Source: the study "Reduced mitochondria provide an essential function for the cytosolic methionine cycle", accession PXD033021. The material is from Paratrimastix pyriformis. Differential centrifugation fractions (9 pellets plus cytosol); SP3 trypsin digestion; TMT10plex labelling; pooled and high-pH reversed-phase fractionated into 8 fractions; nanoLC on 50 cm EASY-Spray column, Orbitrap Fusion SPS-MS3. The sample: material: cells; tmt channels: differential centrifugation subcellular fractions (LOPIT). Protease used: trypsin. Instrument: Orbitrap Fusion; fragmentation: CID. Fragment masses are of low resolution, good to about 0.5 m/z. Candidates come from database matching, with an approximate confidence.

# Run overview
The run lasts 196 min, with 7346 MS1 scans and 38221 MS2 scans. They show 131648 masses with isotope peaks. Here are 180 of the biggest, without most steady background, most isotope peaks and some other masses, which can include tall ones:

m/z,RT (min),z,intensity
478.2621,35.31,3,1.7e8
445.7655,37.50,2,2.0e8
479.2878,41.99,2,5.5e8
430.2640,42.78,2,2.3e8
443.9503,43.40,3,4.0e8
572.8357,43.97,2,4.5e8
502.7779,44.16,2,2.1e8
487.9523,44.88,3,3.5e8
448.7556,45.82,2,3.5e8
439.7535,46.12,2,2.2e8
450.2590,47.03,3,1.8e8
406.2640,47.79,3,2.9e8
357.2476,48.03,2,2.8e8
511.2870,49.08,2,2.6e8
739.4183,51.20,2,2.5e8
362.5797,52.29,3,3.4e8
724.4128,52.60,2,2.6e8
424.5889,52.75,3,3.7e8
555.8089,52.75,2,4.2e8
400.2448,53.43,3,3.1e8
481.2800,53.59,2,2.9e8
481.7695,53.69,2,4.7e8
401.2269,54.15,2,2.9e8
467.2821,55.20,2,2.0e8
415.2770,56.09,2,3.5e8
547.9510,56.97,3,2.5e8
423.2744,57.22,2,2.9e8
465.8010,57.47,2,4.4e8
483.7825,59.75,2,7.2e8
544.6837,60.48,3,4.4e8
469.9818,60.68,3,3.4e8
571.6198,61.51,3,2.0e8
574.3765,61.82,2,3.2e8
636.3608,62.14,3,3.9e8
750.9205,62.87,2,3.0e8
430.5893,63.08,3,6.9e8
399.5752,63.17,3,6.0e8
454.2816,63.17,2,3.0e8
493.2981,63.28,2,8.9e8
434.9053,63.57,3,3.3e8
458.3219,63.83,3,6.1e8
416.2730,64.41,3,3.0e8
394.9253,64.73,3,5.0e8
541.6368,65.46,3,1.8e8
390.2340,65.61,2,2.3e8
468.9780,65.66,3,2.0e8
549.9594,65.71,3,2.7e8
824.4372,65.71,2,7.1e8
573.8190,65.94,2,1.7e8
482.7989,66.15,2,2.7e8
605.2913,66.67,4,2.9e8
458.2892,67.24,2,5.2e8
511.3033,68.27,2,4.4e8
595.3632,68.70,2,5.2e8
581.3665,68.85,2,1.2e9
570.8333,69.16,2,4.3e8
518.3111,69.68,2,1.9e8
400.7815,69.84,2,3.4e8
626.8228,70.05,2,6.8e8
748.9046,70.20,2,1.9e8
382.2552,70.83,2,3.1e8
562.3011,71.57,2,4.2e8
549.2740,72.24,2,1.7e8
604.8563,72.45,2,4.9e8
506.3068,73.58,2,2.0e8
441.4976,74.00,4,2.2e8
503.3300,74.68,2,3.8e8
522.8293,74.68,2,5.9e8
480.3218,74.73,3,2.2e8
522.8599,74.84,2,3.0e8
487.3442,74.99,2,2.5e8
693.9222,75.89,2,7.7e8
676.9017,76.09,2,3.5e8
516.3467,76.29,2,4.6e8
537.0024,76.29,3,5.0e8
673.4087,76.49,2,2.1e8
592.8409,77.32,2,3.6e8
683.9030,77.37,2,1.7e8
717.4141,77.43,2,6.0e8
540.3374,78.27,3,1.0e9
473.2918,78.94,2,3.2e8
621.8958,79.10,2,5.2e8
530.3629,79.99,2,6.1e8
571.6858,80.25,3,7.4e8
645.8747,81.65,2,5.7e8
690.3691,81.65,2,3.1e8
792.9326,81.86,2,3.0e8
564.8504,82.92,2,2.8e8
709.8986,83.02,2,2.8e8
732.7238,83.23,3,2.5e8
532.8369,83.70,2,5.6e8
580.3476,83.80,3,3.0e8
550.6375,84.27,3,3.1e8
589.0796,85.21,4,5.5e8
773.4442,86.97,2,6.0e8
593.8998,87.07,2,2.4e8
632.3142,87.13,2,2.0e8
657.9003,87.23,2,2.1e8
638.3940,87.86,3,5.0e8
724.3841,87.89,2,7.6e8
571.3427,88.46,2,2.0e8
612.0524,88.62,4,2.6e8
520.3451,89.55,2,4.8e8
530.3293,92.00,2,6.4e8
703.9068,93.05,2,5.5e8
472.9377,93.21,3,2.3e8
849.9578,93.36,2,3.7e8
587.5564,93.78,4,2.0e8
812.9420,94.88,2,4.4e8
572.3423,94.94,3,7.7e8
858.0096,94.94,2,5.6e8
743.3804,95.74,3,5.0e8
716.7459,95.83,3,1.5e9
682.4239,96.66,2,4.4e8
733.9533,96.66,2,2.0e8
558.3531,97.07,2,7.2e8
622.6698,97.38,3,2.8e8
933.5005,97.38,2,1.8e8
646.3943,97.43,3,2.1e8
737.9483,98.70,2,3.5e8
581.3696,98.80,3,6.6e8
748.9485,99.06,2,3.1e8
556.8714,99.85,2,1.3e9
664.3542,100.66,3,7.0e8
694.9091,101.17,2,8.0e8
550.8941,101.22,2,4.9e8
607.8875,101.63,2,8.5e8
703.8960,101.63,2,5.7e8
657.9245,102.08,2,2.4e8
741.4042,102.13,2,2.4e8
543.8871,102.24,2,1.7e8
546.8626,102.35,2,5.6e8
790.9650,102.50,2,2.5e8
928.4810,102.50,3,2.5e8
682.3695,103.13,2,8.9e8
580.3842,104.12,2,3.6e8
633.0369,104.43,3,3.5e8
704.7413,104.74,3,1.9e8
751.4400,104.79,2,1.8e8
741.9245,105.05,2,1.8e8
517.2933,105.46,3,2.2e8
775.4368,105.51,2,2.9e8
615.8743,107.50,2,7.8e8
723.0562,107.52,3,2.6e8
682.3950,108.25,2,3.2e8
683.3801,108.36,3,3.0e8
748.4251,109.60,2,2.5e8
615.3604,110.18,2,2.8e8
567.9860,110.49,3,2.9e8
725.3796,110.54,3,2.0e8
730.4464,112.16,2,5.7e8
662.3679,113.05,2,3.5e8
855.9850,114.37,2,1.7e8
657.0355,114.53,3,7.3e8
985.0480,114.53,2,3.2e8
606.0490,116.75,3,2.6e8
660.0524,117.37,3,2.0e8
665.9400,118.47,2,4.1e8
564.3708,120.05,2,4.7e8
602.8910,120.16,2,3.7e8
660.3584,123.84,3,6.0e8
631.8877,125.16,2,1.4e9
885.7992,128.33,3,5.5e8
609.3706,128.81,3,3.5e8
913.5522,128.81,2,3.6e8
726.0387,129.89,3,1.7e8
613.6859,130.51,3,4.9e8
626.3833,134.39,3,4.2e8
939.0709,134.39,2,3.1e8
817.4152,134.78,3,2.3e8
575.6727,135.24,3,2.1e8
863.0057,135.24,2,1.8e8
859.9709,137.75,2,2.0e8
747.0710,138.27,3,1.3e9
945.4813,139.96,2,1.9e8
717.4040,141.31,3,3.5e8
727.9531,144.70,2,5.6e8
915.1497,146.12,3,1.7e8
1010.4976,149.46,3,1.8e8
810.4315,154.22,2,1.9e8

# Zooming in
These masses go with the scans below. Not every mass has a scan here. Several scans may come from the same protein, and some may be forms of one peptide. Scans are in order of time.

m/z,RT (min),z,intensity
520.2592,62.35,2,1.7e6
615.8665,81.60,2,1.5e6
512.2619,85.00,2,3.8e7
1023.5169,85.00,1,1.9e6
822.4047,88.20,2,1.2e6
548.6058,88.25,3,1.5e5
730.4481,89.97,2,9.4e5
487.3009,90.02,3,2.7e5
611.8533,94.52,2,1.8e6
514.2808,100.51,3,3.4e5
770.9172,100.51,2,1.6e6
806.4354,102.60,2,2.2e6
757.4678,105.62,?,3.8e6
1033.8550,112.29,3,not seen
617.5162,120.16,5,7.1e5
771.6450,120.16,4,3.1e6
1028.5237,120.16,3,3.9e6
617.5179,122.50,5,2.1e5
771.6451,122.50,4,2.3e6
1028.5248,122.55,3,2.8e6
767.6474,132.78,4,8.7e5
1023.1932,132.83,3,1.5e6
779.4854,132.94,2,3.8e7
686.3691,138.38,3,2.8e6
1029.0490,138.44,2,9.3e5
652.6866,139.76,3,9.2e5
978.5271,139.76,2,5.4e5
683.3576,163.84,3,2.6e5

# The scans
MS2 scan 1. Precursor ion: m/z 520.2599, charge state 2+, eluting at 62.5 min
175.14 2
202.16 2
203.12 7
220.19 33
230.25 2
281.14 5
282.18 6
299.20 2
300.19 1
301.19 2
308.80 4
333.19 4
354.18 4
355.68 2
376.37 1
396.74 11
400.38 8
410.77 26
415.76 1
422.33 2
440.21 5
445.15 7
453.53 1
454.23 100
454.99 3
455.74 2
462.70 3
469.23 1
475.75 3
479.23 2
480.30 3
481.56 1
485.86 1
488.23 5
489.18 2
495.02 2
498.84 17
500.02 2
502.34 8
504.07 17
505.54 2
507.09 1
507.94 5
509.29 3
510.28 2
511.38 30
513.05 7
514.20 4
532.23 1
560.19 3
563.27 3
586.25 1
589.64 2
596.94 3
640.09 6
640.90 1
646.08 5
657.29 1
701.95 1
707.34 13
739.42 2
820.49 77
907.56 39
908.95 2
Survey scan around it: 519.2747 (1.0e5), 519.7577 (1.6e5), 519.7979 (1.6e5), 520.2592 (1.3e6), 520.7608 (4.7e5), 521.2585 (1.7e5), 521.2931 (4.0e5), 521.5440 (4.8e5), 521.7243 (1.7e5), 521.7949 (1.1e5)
Best match: (+229.16)-AVC(+57.02)M(+15.99)ISN
Match confidence: high, 99%
Source protein: Tubulin alpha chain (PAPYR_3322, A0ABQ8UMB2)
Fragment assignments: 820.49 is b5; 907.56 is b6; 220.19 is y2; 511.38 is prec-H2O²⁺; 707.34 is b4; 400.38 is b2; 203.12 is y2-NH3; 333.19 is y3; 480.30 is y4; 202.16 is y2-H2O

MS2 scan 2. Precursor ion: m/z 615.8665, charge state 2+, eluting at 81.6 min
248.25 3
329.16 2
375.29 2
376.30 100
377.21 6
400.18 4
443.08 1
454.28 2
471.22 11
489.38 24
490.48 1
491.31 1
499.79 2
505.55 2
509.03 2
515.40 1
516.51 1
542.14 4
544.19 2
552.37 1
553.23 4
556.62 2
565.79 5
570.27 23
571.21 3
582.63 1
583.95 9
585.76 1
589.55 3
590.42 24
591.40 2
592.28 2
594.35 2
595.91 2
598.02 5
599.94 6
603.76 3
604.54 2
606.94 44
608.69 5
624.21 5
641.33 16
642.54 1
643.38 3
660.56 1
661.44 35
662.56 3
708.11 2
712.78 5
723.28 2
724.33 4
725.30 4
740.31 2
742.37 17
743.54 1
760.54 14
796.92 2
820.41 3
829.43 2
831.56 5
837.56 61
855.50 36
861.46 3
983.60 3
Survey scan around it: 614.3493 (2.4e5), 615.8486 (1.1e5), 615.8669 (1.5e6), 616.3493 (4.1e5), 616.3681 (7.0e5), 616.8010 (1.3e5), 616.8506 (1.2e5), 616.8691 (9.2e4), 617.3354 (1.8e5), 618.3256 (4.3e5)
Best match: DVNAAVATIK(+229.16)
Match confidence: high, 99%
Source protein: Tubulin alpha chain (PAPYR_3322, A0ABQ8UMB2)
Fragment assignments: 376.30 is y1; 606.94 is prec-H2O²⁺; 855.50 is b9; 661.44 is y4; 489.38 is y2; 590.42 is y3; 570.27 is b6; 742.37 is b8; 641.33 is b7; 760.54 is y5; 471.22 is b5; 377.21 is y1 iso1; 624.21 is b7-NH3; 831.56 is y6; 553.23 is b6-NH3; 400.18 is b4; 724.33 is b8-H2O; 571.21 is b6 iso1; 662.56 is y4 iso1; 643.38 is y4-H2O; 591.40 is y3 iso1; 490.48 is y2 iso1

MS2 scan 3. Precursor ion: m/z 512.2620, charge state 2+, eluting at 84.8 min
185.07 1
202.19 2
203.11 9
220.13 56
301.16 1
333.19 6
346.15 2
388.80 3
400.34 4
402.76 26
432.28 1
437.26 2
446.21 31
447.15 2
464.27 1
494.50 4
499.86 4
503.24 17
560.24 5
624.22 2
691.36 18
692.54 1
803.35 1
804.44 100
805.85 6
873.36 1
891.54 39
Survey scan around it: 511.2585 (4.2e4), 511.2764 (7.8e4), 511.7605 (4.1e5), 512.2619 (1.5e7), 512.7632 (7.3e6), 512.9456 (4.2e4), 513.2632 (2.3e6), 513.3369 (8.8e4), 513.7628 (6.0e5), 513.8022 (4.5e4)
Compared with scan 1, this peptide measures about 16.00 Da lighter. Shared peaks include that scan's b2, y2 and y3. Shifted by that mass: that scan's b4 to 691.36, b5 to 804.44, b6 to 891.54.
Best match: (+229.16)-AVC(+57.02)MISN
Match confidence: high, 99%
Source protein: Tubulin alpha chain (PAPYR_3322, A0ABQ8UMB2)
Fragment assignments: 804.44 is b5; 220.13 is y2; 891.54 is b6; 691.36 is b4; 503.24 is prec-H2O²⁺; 203.11 is y2-NH3; 333.19 is y3; 560.24 is b3; 400.34 is b2; 624.22 is y5; 202.19 is y2-H2O; 692.54 is b4 iso1

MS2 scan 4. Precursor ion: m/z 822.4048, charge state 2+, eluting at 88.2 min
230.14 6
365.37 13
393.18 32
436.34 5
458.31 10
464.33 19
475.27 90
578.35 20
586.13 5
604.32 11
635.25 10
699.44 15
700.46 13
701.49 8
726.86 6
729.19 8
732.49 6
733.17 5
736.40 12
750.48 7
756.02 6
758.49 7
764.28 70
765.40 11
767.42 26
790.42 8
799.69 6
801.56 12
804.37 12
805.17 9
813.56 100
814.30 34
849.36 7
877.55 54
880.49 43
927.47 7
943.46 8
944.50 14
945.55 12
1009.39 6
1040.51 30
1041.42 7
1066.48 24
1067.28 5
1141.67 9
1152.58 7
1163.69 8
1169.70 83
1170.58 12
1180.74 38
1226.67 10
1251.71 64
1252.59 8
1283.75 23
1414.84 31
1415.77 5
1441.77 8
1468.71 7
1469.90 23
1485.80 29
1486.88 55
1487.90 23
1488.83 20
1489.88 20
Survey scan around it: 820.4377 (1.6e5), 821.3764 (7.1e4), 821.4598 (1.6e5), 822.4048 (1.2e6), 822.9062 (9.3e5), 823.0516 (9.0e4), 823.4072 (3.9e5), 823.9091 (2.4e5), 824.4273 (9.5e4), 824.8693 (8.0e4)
Best match: (+229.16)-YANGEIYEGGWR
Match confidence: high, 99%
Source protein: MORN repeat protein (PAPYR_3777, A0ABQ8ULJ1)
Fragment assignments: 813.56 is prec-H2O²⁺; 475.27 is y4; 1169.70 is b8; 764.28 is b5; 1251.71 is y11; 877.55 is b6; 880.49 is y7; 1180.74 is y10; 814.30 is prec-NH3²⁺; 393.18 is b1; 1040.51 is b7; 767.42 is y6; 1066.48 is y9; 1283.75 is b10; 1469.90 is b11; 578.35 is b3; 464.33 is b2; 365.37 is a1; 1170.58 is b8 iso1; 736.40 is a5; 765.40 is b5 iso1; 604.32 is y5; 635.25 is b4; 458.31 is y4-NH3; 1226.67 is b9; 1141.67 is a8; 1163.69 is y10-NH3; 1441.77 is a11; 1252.59 is y11 iso1; 1152.58 is b8-NH3; 750.48 is y6-NH3; 1041.42 is b7 iso1; 1009.39 is y8; 436.34 is a2

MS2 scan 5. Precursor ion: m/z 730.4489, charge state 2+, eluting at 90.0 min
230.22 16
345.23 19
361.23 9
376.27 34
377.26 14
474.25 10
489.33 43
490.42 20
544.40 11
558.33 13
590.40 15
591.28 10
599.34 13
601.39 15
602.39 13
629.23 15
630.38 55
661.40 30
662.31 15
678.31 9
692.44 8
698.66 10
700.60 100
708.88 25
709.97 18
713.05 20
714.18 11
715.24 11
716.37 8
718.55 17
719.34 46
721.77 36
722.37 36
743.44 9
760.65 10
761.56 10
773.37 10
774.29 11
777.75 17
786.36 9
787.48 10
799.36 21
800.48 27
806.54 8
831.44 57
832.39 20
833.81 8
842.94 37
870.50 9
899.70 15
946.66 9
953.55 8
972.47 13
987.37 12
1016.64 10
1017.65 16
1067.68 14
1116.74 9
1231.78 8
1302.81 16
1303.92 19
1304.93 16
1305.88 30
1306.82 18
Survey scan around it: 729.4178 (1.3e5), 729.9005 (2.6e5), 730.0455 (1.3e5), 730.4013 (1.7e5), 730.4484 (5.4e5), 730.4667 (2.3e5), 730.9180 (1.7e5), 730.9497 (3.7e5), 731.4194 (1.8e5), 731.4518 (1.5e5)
Against scan 2, the neutral mass is about 229.16 Da heavier. The peaks in common include scan 2's y1, y2, y3, y4, y5 and y6. Shifted by that mass: that scan's b4 to 629.23, b5 to 700.60, b6 to 799.36, b7 to 870.50.
Best match: (+229.16)-DVNAAVATIK(+229.16)
Match confidence: high, 99%
Source protein: Tubulin alpha chain (PAPYR_3322, A0ABQ8UMB2)
Fragment assignments: 700.60 is b5; 831.44 is y6; 489.33 is y2; 721.77 is prec-H2O²⁺; 722.37 is prec-NH3²⁺; 376.27 is y1; 661.40 is y4; 799.36 is b6; 832.39 is y6 iso1; 345.23 is b1; 662.31 is y4 iso1; 601.39 is a4; 629.23 is b4; 590.40 is y3; 558.33 is b3; 1016.64 is y8; 760.65 is y5; 743.44 is y5-NH3; 870.50 is b7; 953.55 is b8-H2O

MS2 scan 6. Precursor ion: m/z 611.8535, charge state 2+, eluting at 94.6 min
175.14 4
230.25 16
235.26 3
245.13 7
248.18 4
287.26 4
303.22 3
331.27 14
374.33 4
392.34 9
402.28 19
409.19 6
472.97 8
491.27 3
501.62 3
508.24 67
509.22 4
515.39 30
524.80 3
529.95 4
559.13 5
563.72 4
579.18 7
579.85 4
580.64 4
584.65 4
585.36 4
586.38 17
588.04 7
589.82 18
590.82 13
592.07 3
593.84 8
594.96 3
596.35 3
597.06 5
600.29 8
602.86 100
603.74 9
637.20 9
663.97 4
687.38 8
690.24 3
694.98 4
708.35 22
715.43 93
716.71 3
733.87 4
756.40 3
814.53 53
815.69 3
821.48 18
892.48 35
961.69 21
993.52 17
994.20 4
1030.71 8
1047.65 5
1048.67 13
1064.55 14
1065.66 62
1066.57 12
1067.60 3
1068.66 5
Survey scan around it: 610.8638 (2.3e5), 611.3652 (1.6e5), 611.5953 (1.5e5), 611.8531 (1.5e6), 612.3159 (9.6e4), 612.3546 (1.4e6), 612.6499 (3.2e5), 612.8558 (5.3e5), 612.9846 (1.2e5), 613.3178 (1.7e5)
Best match: (+229.16)-TAIAEVFSR
Match confidence: high, 99%
Source protein: Tubulin alpha chain (PAPYR_3322, A0ABQ8UMB2)
Fragment assignments: 602.86 is prec-H2O²⁺; 715.43 is b5; 508.24 is y4; 814.53 is b6; 892.48 is y8; 515.39 is b3; 708.35 is y6; 961.69 is b7; 402.28 is b2; 821.48 is y7; 586.38 is b4; 331.27 is b1; 1048.67 is b8; 1030.71 is b8-H2O; 245.13 is y2-NH3; 409.19 is y3; 509.22 is y4 iso1; 175.14 is y1; 374.33 is a2; 815.69 is b6 iso1; 491.27 is y4-NH3; 303.22 is a1

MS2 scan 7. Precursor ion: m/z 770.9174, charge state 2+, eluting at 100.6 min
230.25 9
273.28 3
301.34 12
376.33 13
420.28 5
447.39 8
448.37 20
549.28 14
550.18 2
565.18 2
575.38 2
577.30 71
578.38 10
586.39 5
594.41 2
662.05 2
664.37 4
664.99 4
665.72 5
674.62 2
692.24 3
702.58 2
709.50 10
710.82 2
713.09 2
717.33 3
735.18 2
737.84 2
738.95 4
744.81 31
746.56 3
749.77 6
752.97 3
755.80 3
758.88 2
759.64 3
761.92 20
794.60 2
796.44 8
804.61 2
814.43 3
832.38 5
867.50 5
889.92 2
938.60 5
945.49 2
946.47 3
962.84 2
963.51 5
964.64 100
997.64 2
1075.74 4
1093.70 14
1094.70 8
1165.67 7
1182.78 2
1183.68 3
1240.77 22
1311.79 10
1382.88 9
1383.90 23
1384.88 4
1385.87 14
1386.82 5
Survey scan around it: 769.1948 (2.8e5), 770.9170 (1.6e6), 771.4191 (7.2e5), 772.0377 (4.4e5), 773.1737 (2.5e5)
Best match: (+229.16)-AFEPASMMAK(+229.16)
Match confidence: high, 99%
Source protein: Tubulin alpha chain (PAPYR_3322, A0ABQ8UMB2)
Fragment assignments: 964.64 is y7; 577.30 is b3; 1240.77 is y9; 761.92 is prec-H2O²⁺; 448.37 is b2; 549.28 is a3; 1093.70 is y8; 376.33 is y1; 301.34 is b1; 709.50 is y4; 796.44 is y5; 447.39 is y2; 1165.67 is b9; 963.51 is b7; 867.50 is y6; 420.28 is a2; 1075.74 is y8-H2O; 814.43 is b6-H2O; 273.28 is a1; 945.49 is b7-H2O

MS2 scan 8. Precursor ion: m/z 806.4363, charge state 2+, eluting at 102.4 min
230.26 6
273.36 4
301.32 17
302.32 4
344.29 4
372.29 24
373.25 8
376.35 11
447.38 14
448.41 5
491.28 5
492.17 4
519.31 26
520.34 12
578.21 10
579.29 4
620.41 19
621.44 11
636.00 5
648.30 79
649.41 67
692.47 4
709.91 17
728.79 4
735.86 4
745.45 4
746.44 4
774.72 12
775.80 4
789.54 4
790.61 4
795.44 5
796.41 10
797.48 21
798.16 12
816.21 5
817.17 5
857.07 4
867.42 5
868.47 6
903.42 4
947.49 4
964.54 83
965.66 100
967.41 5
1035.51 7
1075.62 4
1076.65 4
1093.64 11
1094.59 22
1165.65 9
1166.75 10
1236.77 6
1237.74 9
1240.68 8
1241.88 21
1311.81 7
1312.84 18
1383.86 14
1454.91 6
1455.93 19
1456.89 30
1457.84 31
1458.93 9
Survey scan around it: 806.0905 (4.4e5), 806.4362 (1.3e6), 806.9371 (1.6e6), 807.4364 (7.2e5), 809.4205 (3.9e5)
Compared with scan 7, the neutral mass is about 71.04 Da heavier. The peaks in common include scan 7's b1, y1, y2, y5, y6, y7, y8 and y9. Moved by the same mass: scan 7's b2 to 519.31 (b3 here), b3 to 648.30 (b4 here), b9 to 1236.77 (b10 here).
Best match: (+229.16)-AAFEPASMMAK(+229.16)
Match confidence: high, 99%
Source protein: Tubulin alpha chain (PAPYR_3322, A0ABQ8UMB2)
Fragment assignments: 964.54 is y7; 648.30 is b4; 519.31 is b3; 372.29 is b2; 797.48 is prec-H2O²⁺; 620.41 is a4; 301.32 is b1; 447.38 is y2; 520.34 is b3 iso1; 1093.64 is y8; 376.35 is y1; 796.41 is y5; 578.21 is y3; 1165.65 is b9; 1240.68 is y9; 373.25 is b2 iso1; 1311.81 is y10; 1236.77 is b10; 491.28 is a3; 867.42 is y6; 448.41 is y2 iso1; 745.45 is b5; 273.36 is a1; 947.49 is y7-NH3; 692.47 is y4-NH3; 579.29 is y3 iso1; 1075.62 is y8-H2O; 903.42 is b7; 344.29 is a2

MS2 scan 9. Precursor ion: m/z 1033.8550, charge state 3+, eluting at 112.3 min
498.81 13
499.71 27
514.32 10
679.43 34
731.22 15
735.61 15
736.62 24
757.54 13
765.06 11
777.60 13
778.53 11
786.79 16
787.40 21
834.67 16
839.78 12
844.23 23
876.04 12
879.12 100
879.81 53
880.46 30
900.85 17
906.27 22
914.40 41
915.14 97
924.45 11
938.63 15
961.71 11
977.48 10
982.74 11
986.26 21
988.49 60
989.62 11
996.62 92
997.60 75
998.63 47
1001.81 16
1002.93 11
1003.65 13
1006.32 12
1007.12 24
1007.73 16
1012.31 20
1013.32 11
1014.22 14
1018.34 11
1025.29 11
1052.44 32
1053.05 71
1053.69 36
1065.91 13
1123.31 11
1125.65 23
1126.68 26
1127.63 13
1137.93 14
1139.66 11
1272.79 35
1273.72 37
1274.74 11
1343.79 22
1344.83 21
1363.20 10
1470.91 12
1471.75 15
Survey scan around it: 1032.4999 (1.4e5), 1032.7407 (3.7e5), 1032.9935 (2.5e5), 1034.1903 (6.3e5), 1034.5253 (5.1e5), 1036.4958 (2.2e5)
Best match: (+229.16)-AYHEQLSVAEITNAAFEPASM(+15.99)M(+15.99)AK(+229.16)
Match confidence: fairly high, 90%
Source protein: Tubulin alpha chain (PAPYR_3322, A0ABQ8UMB2)
Fragment assignments: 879.12 is b14²⁺; 996.62 is y7; 997.60 is y7 iso1; 988.49 is b16²⁺; 914.40 is b15²⁺; 1272.79 is y9; 679.43 is b10²⁺; 1052.44 is b17²⁺; 1125.65 is y8; 1343.79 is y10; 1344.83 is y10 iso1; 834.67 is b13-H2O²⁺; 786.79 is b12²⁺; 777.60 is b12-H2O²⁺; 1470.91 is b11; 765.06 is y12²⁺; 1139.66 is b8-H2O

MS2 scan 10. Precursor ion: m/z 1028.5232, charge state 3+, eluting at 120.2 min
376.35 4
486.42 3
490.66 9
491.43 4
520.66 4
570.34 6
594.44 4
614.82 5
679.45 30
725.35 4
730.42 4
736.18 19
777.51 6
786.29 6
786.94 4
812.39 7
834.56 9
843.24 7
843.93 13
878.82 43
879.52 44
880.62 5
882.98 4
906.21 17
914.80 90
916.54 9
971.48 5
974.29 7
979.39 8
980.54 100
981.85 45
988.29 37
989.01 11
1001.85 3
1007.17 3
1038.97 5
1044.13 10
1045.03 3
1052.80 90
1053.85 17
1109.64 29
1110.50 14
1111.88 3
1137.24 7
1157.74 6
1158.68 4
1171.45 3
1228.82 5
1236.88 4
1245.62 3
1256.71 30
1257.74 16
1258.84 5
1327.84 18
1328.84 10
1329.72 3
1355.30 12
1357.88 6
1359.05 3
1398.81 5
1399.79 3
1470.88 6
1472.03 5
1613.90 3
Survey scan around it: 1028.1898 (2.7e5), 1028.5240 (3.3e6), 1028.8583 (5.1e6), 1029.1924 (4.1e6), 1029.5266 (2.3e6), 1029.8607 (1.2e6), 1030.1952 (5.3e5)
Against scan 9, this peptide measures about 16.00 Da lighter. The peaks in common include that scan's b10²⁺, b11, b14²⁺, b15²⁺, b16²⁺ and b17²⁺. Moved by the same mass: scan 9's y7 to 980.54, y8 to 1109.64, y9 to 1256.71, y10 to 1327.84.
Best match: (+229.16)-AYHEQLSVAEITNAAFEPASMM(+15.99)AK(+229.16)
Match confidence: fairly high, 95%
Could also be: (+229.16)-AYHEQLSVAEITNAAFEPASM(+15.99)MAK(+229.16) [very low, 5%]
Positional isomers that this scan does not fully resolve.
Source protein: Tubulin alpha chain (PAPYR_3322, A0ABQ8UMB2)
Fragment assignments for the first candidate: 980.54 is y7; 1052.80 is b17²⁺; 914.80 is b15²⁺; 878.82 is b14²⁺; 988.29 is b16²⁺; 1256.71 is y9; 679.45 is b10²⁺; 1109.64 is y8; 736.18 is b11²⁺; 1327.84 is y10; 1257.74 is y9 iso1; 1110.50 is y8 iso1; 843.93 is b13²⁺; 1328.84 is y10 iso1; 490.66 is y7²⁺; 834.56 is b13-H2O²⁺; 812.39 is y5; 777.51 is b12-H2O²⁺; 1357.88 is b10; 1470.88 is b11; 1157.74 is b8; 1228.82 is b9; 971.48 is b6; 1398.81 is y11; 1472.03 is b11 iso1; 725.35 is y4; 1158.68 is b8 iso1; 376.35 is y1; 594.44 is y3; 730.42 is b4; 1359.05 is b10 iso1; 1399.79 is y11 iso1; 1245.62 is b21²⁺; 486.42 is b6²⁺; 1613.90 is y13

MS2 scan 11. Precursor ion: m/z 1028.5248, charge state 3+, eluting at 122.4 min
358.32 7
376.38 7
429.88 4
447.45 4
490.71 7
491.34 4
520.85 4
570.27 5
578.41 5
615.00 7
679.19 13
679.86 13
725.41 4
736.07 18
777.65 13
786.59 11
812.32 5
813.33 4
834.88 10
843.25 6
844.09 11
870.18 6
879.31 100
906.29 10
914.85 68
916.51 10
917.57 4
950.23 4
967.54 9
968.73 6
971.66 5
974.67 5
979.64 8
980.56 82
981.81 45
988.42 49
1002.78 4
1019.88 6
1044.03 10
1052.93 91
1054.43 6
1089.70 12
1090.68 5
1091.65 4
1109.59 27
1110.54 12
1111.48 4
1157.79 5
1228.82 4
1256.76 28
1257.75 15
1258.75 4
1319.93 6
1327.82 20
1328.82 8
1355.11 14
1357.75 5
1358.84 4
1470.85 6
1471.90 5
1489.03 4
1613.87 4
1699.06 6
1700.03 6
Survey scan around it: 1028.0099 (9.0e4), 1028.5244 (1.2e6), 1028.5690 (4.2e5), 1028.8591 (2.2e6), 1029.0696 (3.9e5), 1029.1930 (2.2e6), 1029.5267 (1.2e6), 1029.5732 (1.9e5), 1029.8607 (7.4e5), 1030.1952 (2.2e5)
Same precursor as scan 10, but 2 min later. A modification may sit on another residue here, which would move the fragments between the two sites. Shared peaks include that scan's y1, y4, y5, y7, y8, y9, y10 and y13.
Best match: (+229.16)-AYHEQLSVAEITNAAFEPASM(+15.99)MAK(+229.16)
Match confidence: fairly high, 90%
Could also be: (+229.16)-AYHEQLSVAEITNAAFEPASMM(+15.99)AK(+229.16) [very low, 10%]
Positional isomers that this scan does not fully resolve.
Source protein: Tubulin alpha chain (PAPYR_3322, A0ABQ8UMB2)
Fragment assignments for the first candidate: 879.31 is b14²⁺; 1052.93 is b17²⁺; 980.56 is y7; 914.85 is b15²⁺; 988.42 is b16²⁺; 1256.76 is y9; 1109.59 is y8; 1327.82 is y10; 736.07 is b11²⁺; 1257.75 is y9 iso1; 1355.11 is b23²⁺; 679.19 is b10²⁺; 777.65 is b12-H2O²⁺; 1110.54 is y8 iso1; 786.59 is b12²⁺; 834.88 is b13-H2O²⁺ or b13-NH3²⁺; 1328.82 is y10 iso1; 615.00 is b9²⁺; 358.32 is y1-H2O; 376.38 is y1; 870.18 is b14-H2O²⁺; 1470.85 is b11; 971.66 is b6; 1157.79 is b8; 1357.75 is b10; 1471.90 is b11 iso1; 812.32 is y5; 578.41 is y3; 447.45 is y2; 725.41 is y4; 1613.87 is y13; 429.88 is b5²⁺; 1358.84 is b10 iso1; 1228.82 is b9

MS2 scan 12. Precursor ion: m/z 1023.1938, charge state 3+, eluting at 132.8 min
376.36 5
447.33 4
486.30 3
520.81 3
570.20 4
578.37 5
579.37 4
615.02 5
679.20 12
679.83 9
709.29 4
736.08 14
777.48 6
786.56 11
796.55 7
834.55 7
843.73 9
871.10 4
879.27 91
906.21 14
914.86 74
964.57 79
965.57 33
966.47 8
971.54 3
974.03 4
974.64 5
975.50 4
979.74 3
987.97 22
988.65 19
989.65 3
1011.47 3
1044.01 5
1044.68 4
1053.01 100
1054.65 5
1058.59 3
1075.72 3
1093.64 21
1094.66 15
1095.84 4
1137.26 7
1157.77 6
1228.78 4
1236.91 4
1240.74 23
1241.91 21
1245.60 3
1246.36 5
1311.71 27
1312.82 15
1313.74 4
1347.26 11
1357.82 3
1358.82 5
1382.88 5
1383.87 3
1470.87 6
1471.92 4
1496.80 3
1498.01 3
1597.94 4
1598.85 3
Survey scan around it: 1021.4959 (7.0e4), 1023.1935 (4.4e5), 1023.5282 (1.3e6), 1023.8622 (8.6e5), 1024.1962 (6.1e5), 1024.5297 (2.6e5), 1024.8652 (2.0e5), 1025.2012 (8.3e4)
Relative to scan 10, the neutral mass is about 15.99 Da lighter. The peaks in common include scan 10's b11²⁺, b13²⁺, b14²⁺, b15²⁺, b16²⁺, b17²⁺, b21²⁺ and y1. Moved by the same mass: scan 10's y3 to 578.37, y5 to 796.55, y7 to 964.57, y8 to 1093.64, y9 to 1240.74.
Best match: (+229.16)-AYHEQLSVAEITNAAFEPASMMAK(+229.16)
Match confidence: high, 99%
Source protein: Tubulin alpha chain (PAPYR_3322, A0ABQ8UMB2)
Fragment assignments: 1053.01 is b17²⁺; 879.27 is b14²⁺; 964.57 is y7; 914.86 is b15²⁺; 965.57 is y7 iso1; 1311.71 is y10; 1240.74 is y9; 987.97 is b16²⁺; 1093.64 is y8; 1241.91 is y9 iso1; 1094.66 is y8 iso1; 1312.82 is y10 iso1; 736.08 is b11²⁺; 679.20 is b10²⁺; 786.56 is b12²⁺; 843.73 is b13²⁺; 834.55 is b13-H2O²⁺; 796.55 is y5; 777.48 is b12-H2O²⁺; 1470.87 is b11; 1157.77 is b8; 578.37 is y3; 376.36 is y1; 615.02 is b9²⁺; 1382.88 is y11; 1228.78 is b9; 1471.92 is b11 iso1; 1597.94 is y13; 447.33 is y2; 1598.85 is y13 iso1; 1357.82 is b10; 971.54 is b6; 1496.80 is y12; 486.30 is b6²⁺; 1058.59 is b7; 1245.60 is b21²⁺; 1383.87 is y11 iso1

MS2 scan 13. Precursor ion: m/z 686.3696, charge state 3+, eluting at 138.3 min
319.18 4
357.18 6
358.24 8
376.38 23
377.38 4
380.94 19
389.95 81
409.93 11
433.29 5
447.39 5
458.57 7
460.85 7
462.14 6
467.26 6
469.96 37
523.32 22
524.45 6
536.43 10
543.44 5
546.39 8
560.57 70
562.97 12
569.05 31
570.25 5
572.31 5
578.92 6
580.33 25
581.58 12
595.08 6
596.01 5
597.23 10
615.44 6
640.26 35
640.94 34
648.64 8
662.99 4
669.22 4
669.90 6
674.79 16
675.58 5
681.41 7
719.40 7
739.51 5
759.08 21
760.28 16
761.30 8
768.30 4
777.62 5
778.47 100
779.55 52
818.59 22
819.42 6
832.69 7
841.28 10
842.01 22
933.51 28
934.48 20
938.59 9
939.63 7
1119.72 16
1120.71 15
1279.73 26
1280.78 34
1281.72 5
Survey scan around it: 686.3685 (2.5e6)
Best match: (+229.16)-TIQFVDWC(+57.02)PTGFK(+229.16)
Match confidence: high, 99%
Source protein: Tubulin alpha chain (PAPYR_3322, A0ABQ8UMB2)
Fragment assignments: 778.47 is y5; 389.95 is y5²⁺; 560.57 is b7²⁺; 779.55 is y5 iso1; 469.96 is y6²⁺; 640.26 is b8²⁺; 933.51 is b6; 1279.73 is b8; 580.33 is y3; 376.38 is y1; 523.32 is y2; 818.59 is b5; 759.08 is b11-H2O²⁺; 934.48 is b6 iso1; 1119.72 is b7; 562.97 is y7²⁺; 409.93 is b5²⁺; 841.28 is b12²⁺; 938.59 is y6; 358.24 is y1-H2O; 681.41 is y4; 719.40 is b4; 819.42 is b5 iso1; 669.90 is y9²⁺; 524.45 is y2 iso1; 467.26 is b6²⁺; 572.31 is b3; 739.51 is b10²⁺; 377.38 is y1 iso1

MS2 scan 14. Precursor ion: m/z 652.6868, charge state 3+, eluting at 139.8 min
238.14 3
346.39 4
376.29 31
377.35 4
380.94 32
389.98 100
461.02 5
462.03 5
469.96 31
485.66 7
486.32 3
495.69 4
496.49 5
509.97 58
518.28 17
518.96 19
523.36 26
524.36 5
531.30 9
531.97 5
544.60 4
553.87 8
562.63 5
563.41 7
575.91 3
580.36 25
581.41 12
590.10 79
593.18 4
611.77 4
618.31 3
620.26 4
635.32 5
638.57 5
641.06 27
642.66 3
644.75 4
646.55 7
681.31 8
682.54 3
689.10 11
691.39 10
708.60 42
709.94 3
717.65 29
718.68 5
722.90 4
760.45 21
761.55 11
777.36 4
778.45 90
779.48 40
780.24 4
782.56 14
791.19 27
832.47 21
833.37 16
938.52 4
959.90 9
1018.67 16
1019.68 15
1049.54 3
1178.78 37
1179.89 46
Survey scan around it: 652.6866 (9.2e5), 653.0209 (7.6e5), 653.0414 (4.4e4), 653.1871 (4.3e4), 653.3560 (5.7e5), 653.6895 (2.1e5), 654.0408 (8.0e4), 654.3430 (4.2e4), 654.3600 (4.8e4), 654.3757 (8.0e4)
Against scan 13, the neutral mass is about 101.05 Da lighter. Recurring here: that scan's y1, y2, y3, y4, y5, y5²⁺, y6 and y6²⁺. Shifted by that mass, divided by the ion's charge: scan 13's b4 to 618.31 (b3 here), b6 to 832.47 (b5 here), b7 to 1018.67 (b6 here), b7²⁺ to 509.97 (b6²⁺ here), b8²⁺ to 590.10 (b7²⁺ here).
Best match: (+229.16)-IQFVDWC(+57.02)PTGFK(+229.16)
Match confidence: high, 99%
Source protein: Tubulin alpha chain (PAPYR_3322, A0ABQ8UMB2)
Fragment assignments: 389.98 is y5²⁺; 778.45 is y5; 590.10 is b7²⁺; 509.97 is b6²⁺; 708.60 is b10-H2O²⁺; 779.48 is y5 iso1; 469.96 is y6²⁺; 376.29 is y1; 717.65 is b10²⁺; 791.19 is b11²⁺; 523.36 is y2; 580.36 is y3; 832.47 is b5; 760.45 is y5-H2O; 1018.67 is b6; 581.41 is y3 iso1; 689.10 is b9²⁺; 761.55 is y5-H2O iso1; 553.87 is y7-H2O²⁺; 681.31 is y4; 524.36 is y2 iso1; 638.57 is b8²⁺; 377.35 is y1 iso1; 620.26 is y8²⁺; 938.52 is y6; 618.31 is b3

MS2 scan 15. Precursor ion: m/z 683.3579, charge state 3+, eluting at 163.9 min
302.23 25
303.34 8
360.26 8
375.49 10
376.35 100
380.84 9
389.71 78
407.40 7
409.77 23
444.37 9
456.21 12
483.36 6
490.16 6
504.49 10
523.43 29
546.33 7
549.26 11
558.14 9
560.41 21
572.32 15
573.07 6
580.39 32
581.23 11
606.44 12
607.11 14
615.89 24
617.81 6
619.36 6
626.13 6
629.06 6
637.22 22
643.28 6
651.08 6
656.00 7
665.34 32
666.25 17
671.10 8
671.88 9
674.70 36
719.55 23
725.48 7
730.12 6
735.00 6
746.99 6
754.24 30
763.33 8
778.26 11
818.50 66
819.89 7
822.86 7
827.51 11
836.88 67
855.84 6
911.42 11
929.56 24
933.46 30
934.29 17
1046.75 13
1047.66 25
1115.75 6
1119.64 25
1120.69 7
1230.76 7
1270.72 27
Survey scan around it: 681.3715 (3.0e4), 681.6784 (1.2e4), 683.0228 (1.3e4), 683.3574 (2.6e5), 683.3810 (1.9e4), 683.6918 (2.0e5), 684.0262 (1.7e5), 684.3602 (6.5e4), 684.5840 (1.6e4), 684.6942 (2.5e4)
Relative to scan 13, the neutral mass is about 9.04 Da lighter. Recurring here: scan 13's b5²⁺, b6, b7, b7²⁺, y1, y2, y3 and y5²⁺. Moved by the same mass, divided by the ion's charge: that scan's b8 to 1270.72, b10²⁺ to 735.00, b12²⁺ to 836.88, y6 to 929.56, y7²⁺ to 558.14.
Best match: (+229.16)-TIQFVDWC(+47.98)PTGFK(+229.16)
Match confidence: fairly high, 90%
Source protein: Tubulin alpha chain (PAPYR_3322, A0ABQ8UMB2)
Fragment assignments: 376.35 is y1; 389.71 is y5²⁺; 836.88 is b12²⁺; 818.50 is b5; 580.39 is y3; 665.34 is y9²⁺; 933.46 is b6; 523.43 is y2; 1270.72 is b8; 1119.64 is b7; 929.56 is y6; 615.89 is y8²⁺; 409.77 is b5²⁺; 719.55 is b4; 560.41 is b7²⁺; 934.29 is b6 iso1; 572.32 is b3; 581.23 is y3 iso1; 558.14 is y7²⁺; 444.37 is b2; 763.33 is b11²⁺; 1120.69 is b7 iso1; 1230.76 is y8; 735.00 is b10²⁺

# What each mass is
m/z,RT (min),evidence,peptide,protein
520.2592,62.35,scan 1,(+229.16)-AVC(+57.02)M(+15.99)ISN,Tubulin alpha chain (A0ABQ8UMB2)
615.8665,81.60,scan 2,DVNAAVATIK(+229.16),Tubulin alpha chain (A0ABQ8UMB2)
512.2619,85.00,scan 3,(+229.16)-AVC(+57.02)MISN,Tubulin alpha chain (A0ABQ8UMB2)
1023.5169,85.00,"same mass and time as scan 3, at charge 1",(+229.16)-AVC(+57.02)MISN,Tubulin alpha chain (A0ABQ8UMB2)
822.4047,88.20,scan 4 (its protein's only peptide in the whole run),(+229.16)-YANGEIYEGGWR,MORN repeat protein (A0ABQ8ULJ1) (rests on one peptide)
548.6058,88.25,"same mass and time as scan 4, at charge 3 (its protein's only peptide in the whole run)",(+229.16)-YANGEIYEGGWR,MORN repeat protein (A0ABQ8ULJ1) (rests on one peptide)
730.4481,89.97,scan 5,(+229.16)-DVNAAVATIK(+229.16),Tubulin alpha chain (A0ABQ8UMB2)
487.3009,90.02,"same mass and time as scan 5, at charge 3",(+229.16)-DVNAAVATIK(+229.16),Tubulin alpha chain (A0ABQ8UMB2)
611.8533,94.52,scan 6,(+229.16)-TAIAEVFSR,Tubulin alpha chain (A0ABQ8UMB2)
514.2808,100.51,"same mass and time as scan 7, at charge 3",(+229.16)-AFEPASMMAK(+229.16),Tubulin alpha chain (A0ABQ8UMB2)
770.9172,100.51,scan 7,(+229.16)-AFEPASMMAK(+229.16),Tubulin alpha chain (A0ABQ8UMB2)
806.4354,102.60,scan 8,(+229.16)-AAFEPASMMAK(+229.16),Tubulin alpha chain (A0ABQ8UMB2)
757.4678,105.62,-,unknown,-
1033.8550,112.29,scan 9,(+229.16)-AYHEQLSVAEITNAAFEPASM(+15.99)M(+15.99)AK(+229.16),Tubulin alpha chain (A0ABQ8UMB2)
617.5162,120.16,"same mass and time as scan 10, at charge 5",(+229.16)-AYHEQLSVAEITNAAFEPASMM(+15.99)AK(+229.16) (site uncertain),Tubulin alpha chain (A0ABQ8UMB2)
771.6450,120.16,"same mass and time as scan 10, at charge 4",(+229.16)-AYHEQLSVAEITNAAFEPASMM(+15.99)AK(+229.16) (site uncertain),Tubulin alpha chain (A0ABQ8UMB2)
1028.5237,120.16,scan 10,(+229.16)-AYHEQLSVAEITNAAFEPASMM(+15.99)AK(+229.16) (site uncertain),Tubulin alpha chain (A0ABQ8UMB2)
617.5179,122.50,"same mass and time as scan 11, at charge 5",(+229.16)-AYHEQLSVAEITNAAFEPASM(+15.99)MAK(+229.16) (site uncertain),Tubulin alpha chain (A0ABQ8UMB2)
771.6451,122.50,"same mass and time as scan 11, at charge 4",(+229.16)-AYHEQLSVAEITNAAFEPASM(+15.99)MAK(+229.16) (site uncertain),Tubulin alpha chain (A0ABQ8UMB2)
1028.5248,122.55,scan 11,(+229.16)-AYHEQLSVAEITNAAFEPASM(+15.99)MAK(+229.16) (site uncertain),Tubulin alpha chain (A0ABQ8UMB2)
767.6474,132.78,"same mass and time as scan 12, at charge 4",(+229.16)-AYHEQLSVAEITNAAFEPASMMAK(+229.16),Tubulin alpha chain (A0ABQ8UMB2)
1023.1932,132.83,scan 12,(+229.16)-AYHEQLSVAEITNAAFEPASMMAK(+229.16),Tubulin alpha chain (A0ABQ8UMB2)
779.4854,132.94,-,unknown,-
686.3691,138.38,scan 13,(+229.16)-TIQFVDWC(+57.02)PTGFK(+229.16),Tubulin alpha chain (A0ABQ8UMB2)
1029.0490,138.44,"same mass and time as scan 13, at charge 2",(+229.16)-TIQFVDWC(+57.02)PTGFK(+229.16),Tubulin alpha chain (A0ABQ8UMB2)
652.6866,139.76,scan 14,(+229.16)-IQFVDWC(+57.02)PTGFK(+229.16),Tubulin alpha chain (A0ABQ8UMB2)
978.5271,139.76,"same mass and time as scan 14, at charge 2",(+229.16)-IQFVDWC(+57.02)PTGFK(+229.16),Tubulin alpha chain (A0ABQ8UMB2)
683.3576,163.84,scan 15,(+229.16)-TIQFVDWC(+47.98)PTGFK(+229.16),Tubulin alpha chain (A0ABQ8UMB2)

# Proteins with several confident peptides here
- Scans 1, 2, 3, 5, 6, 7, 8, 9, 10, 11, 12, 13, 14 and 15: 8 peptides of Tubulin alpha chain (PAPYR_3322, A0ABQ8UMB2). These scans cover residues 281-304, 327-336, 340-352, 374-380 and 382-390 of its 458 residues.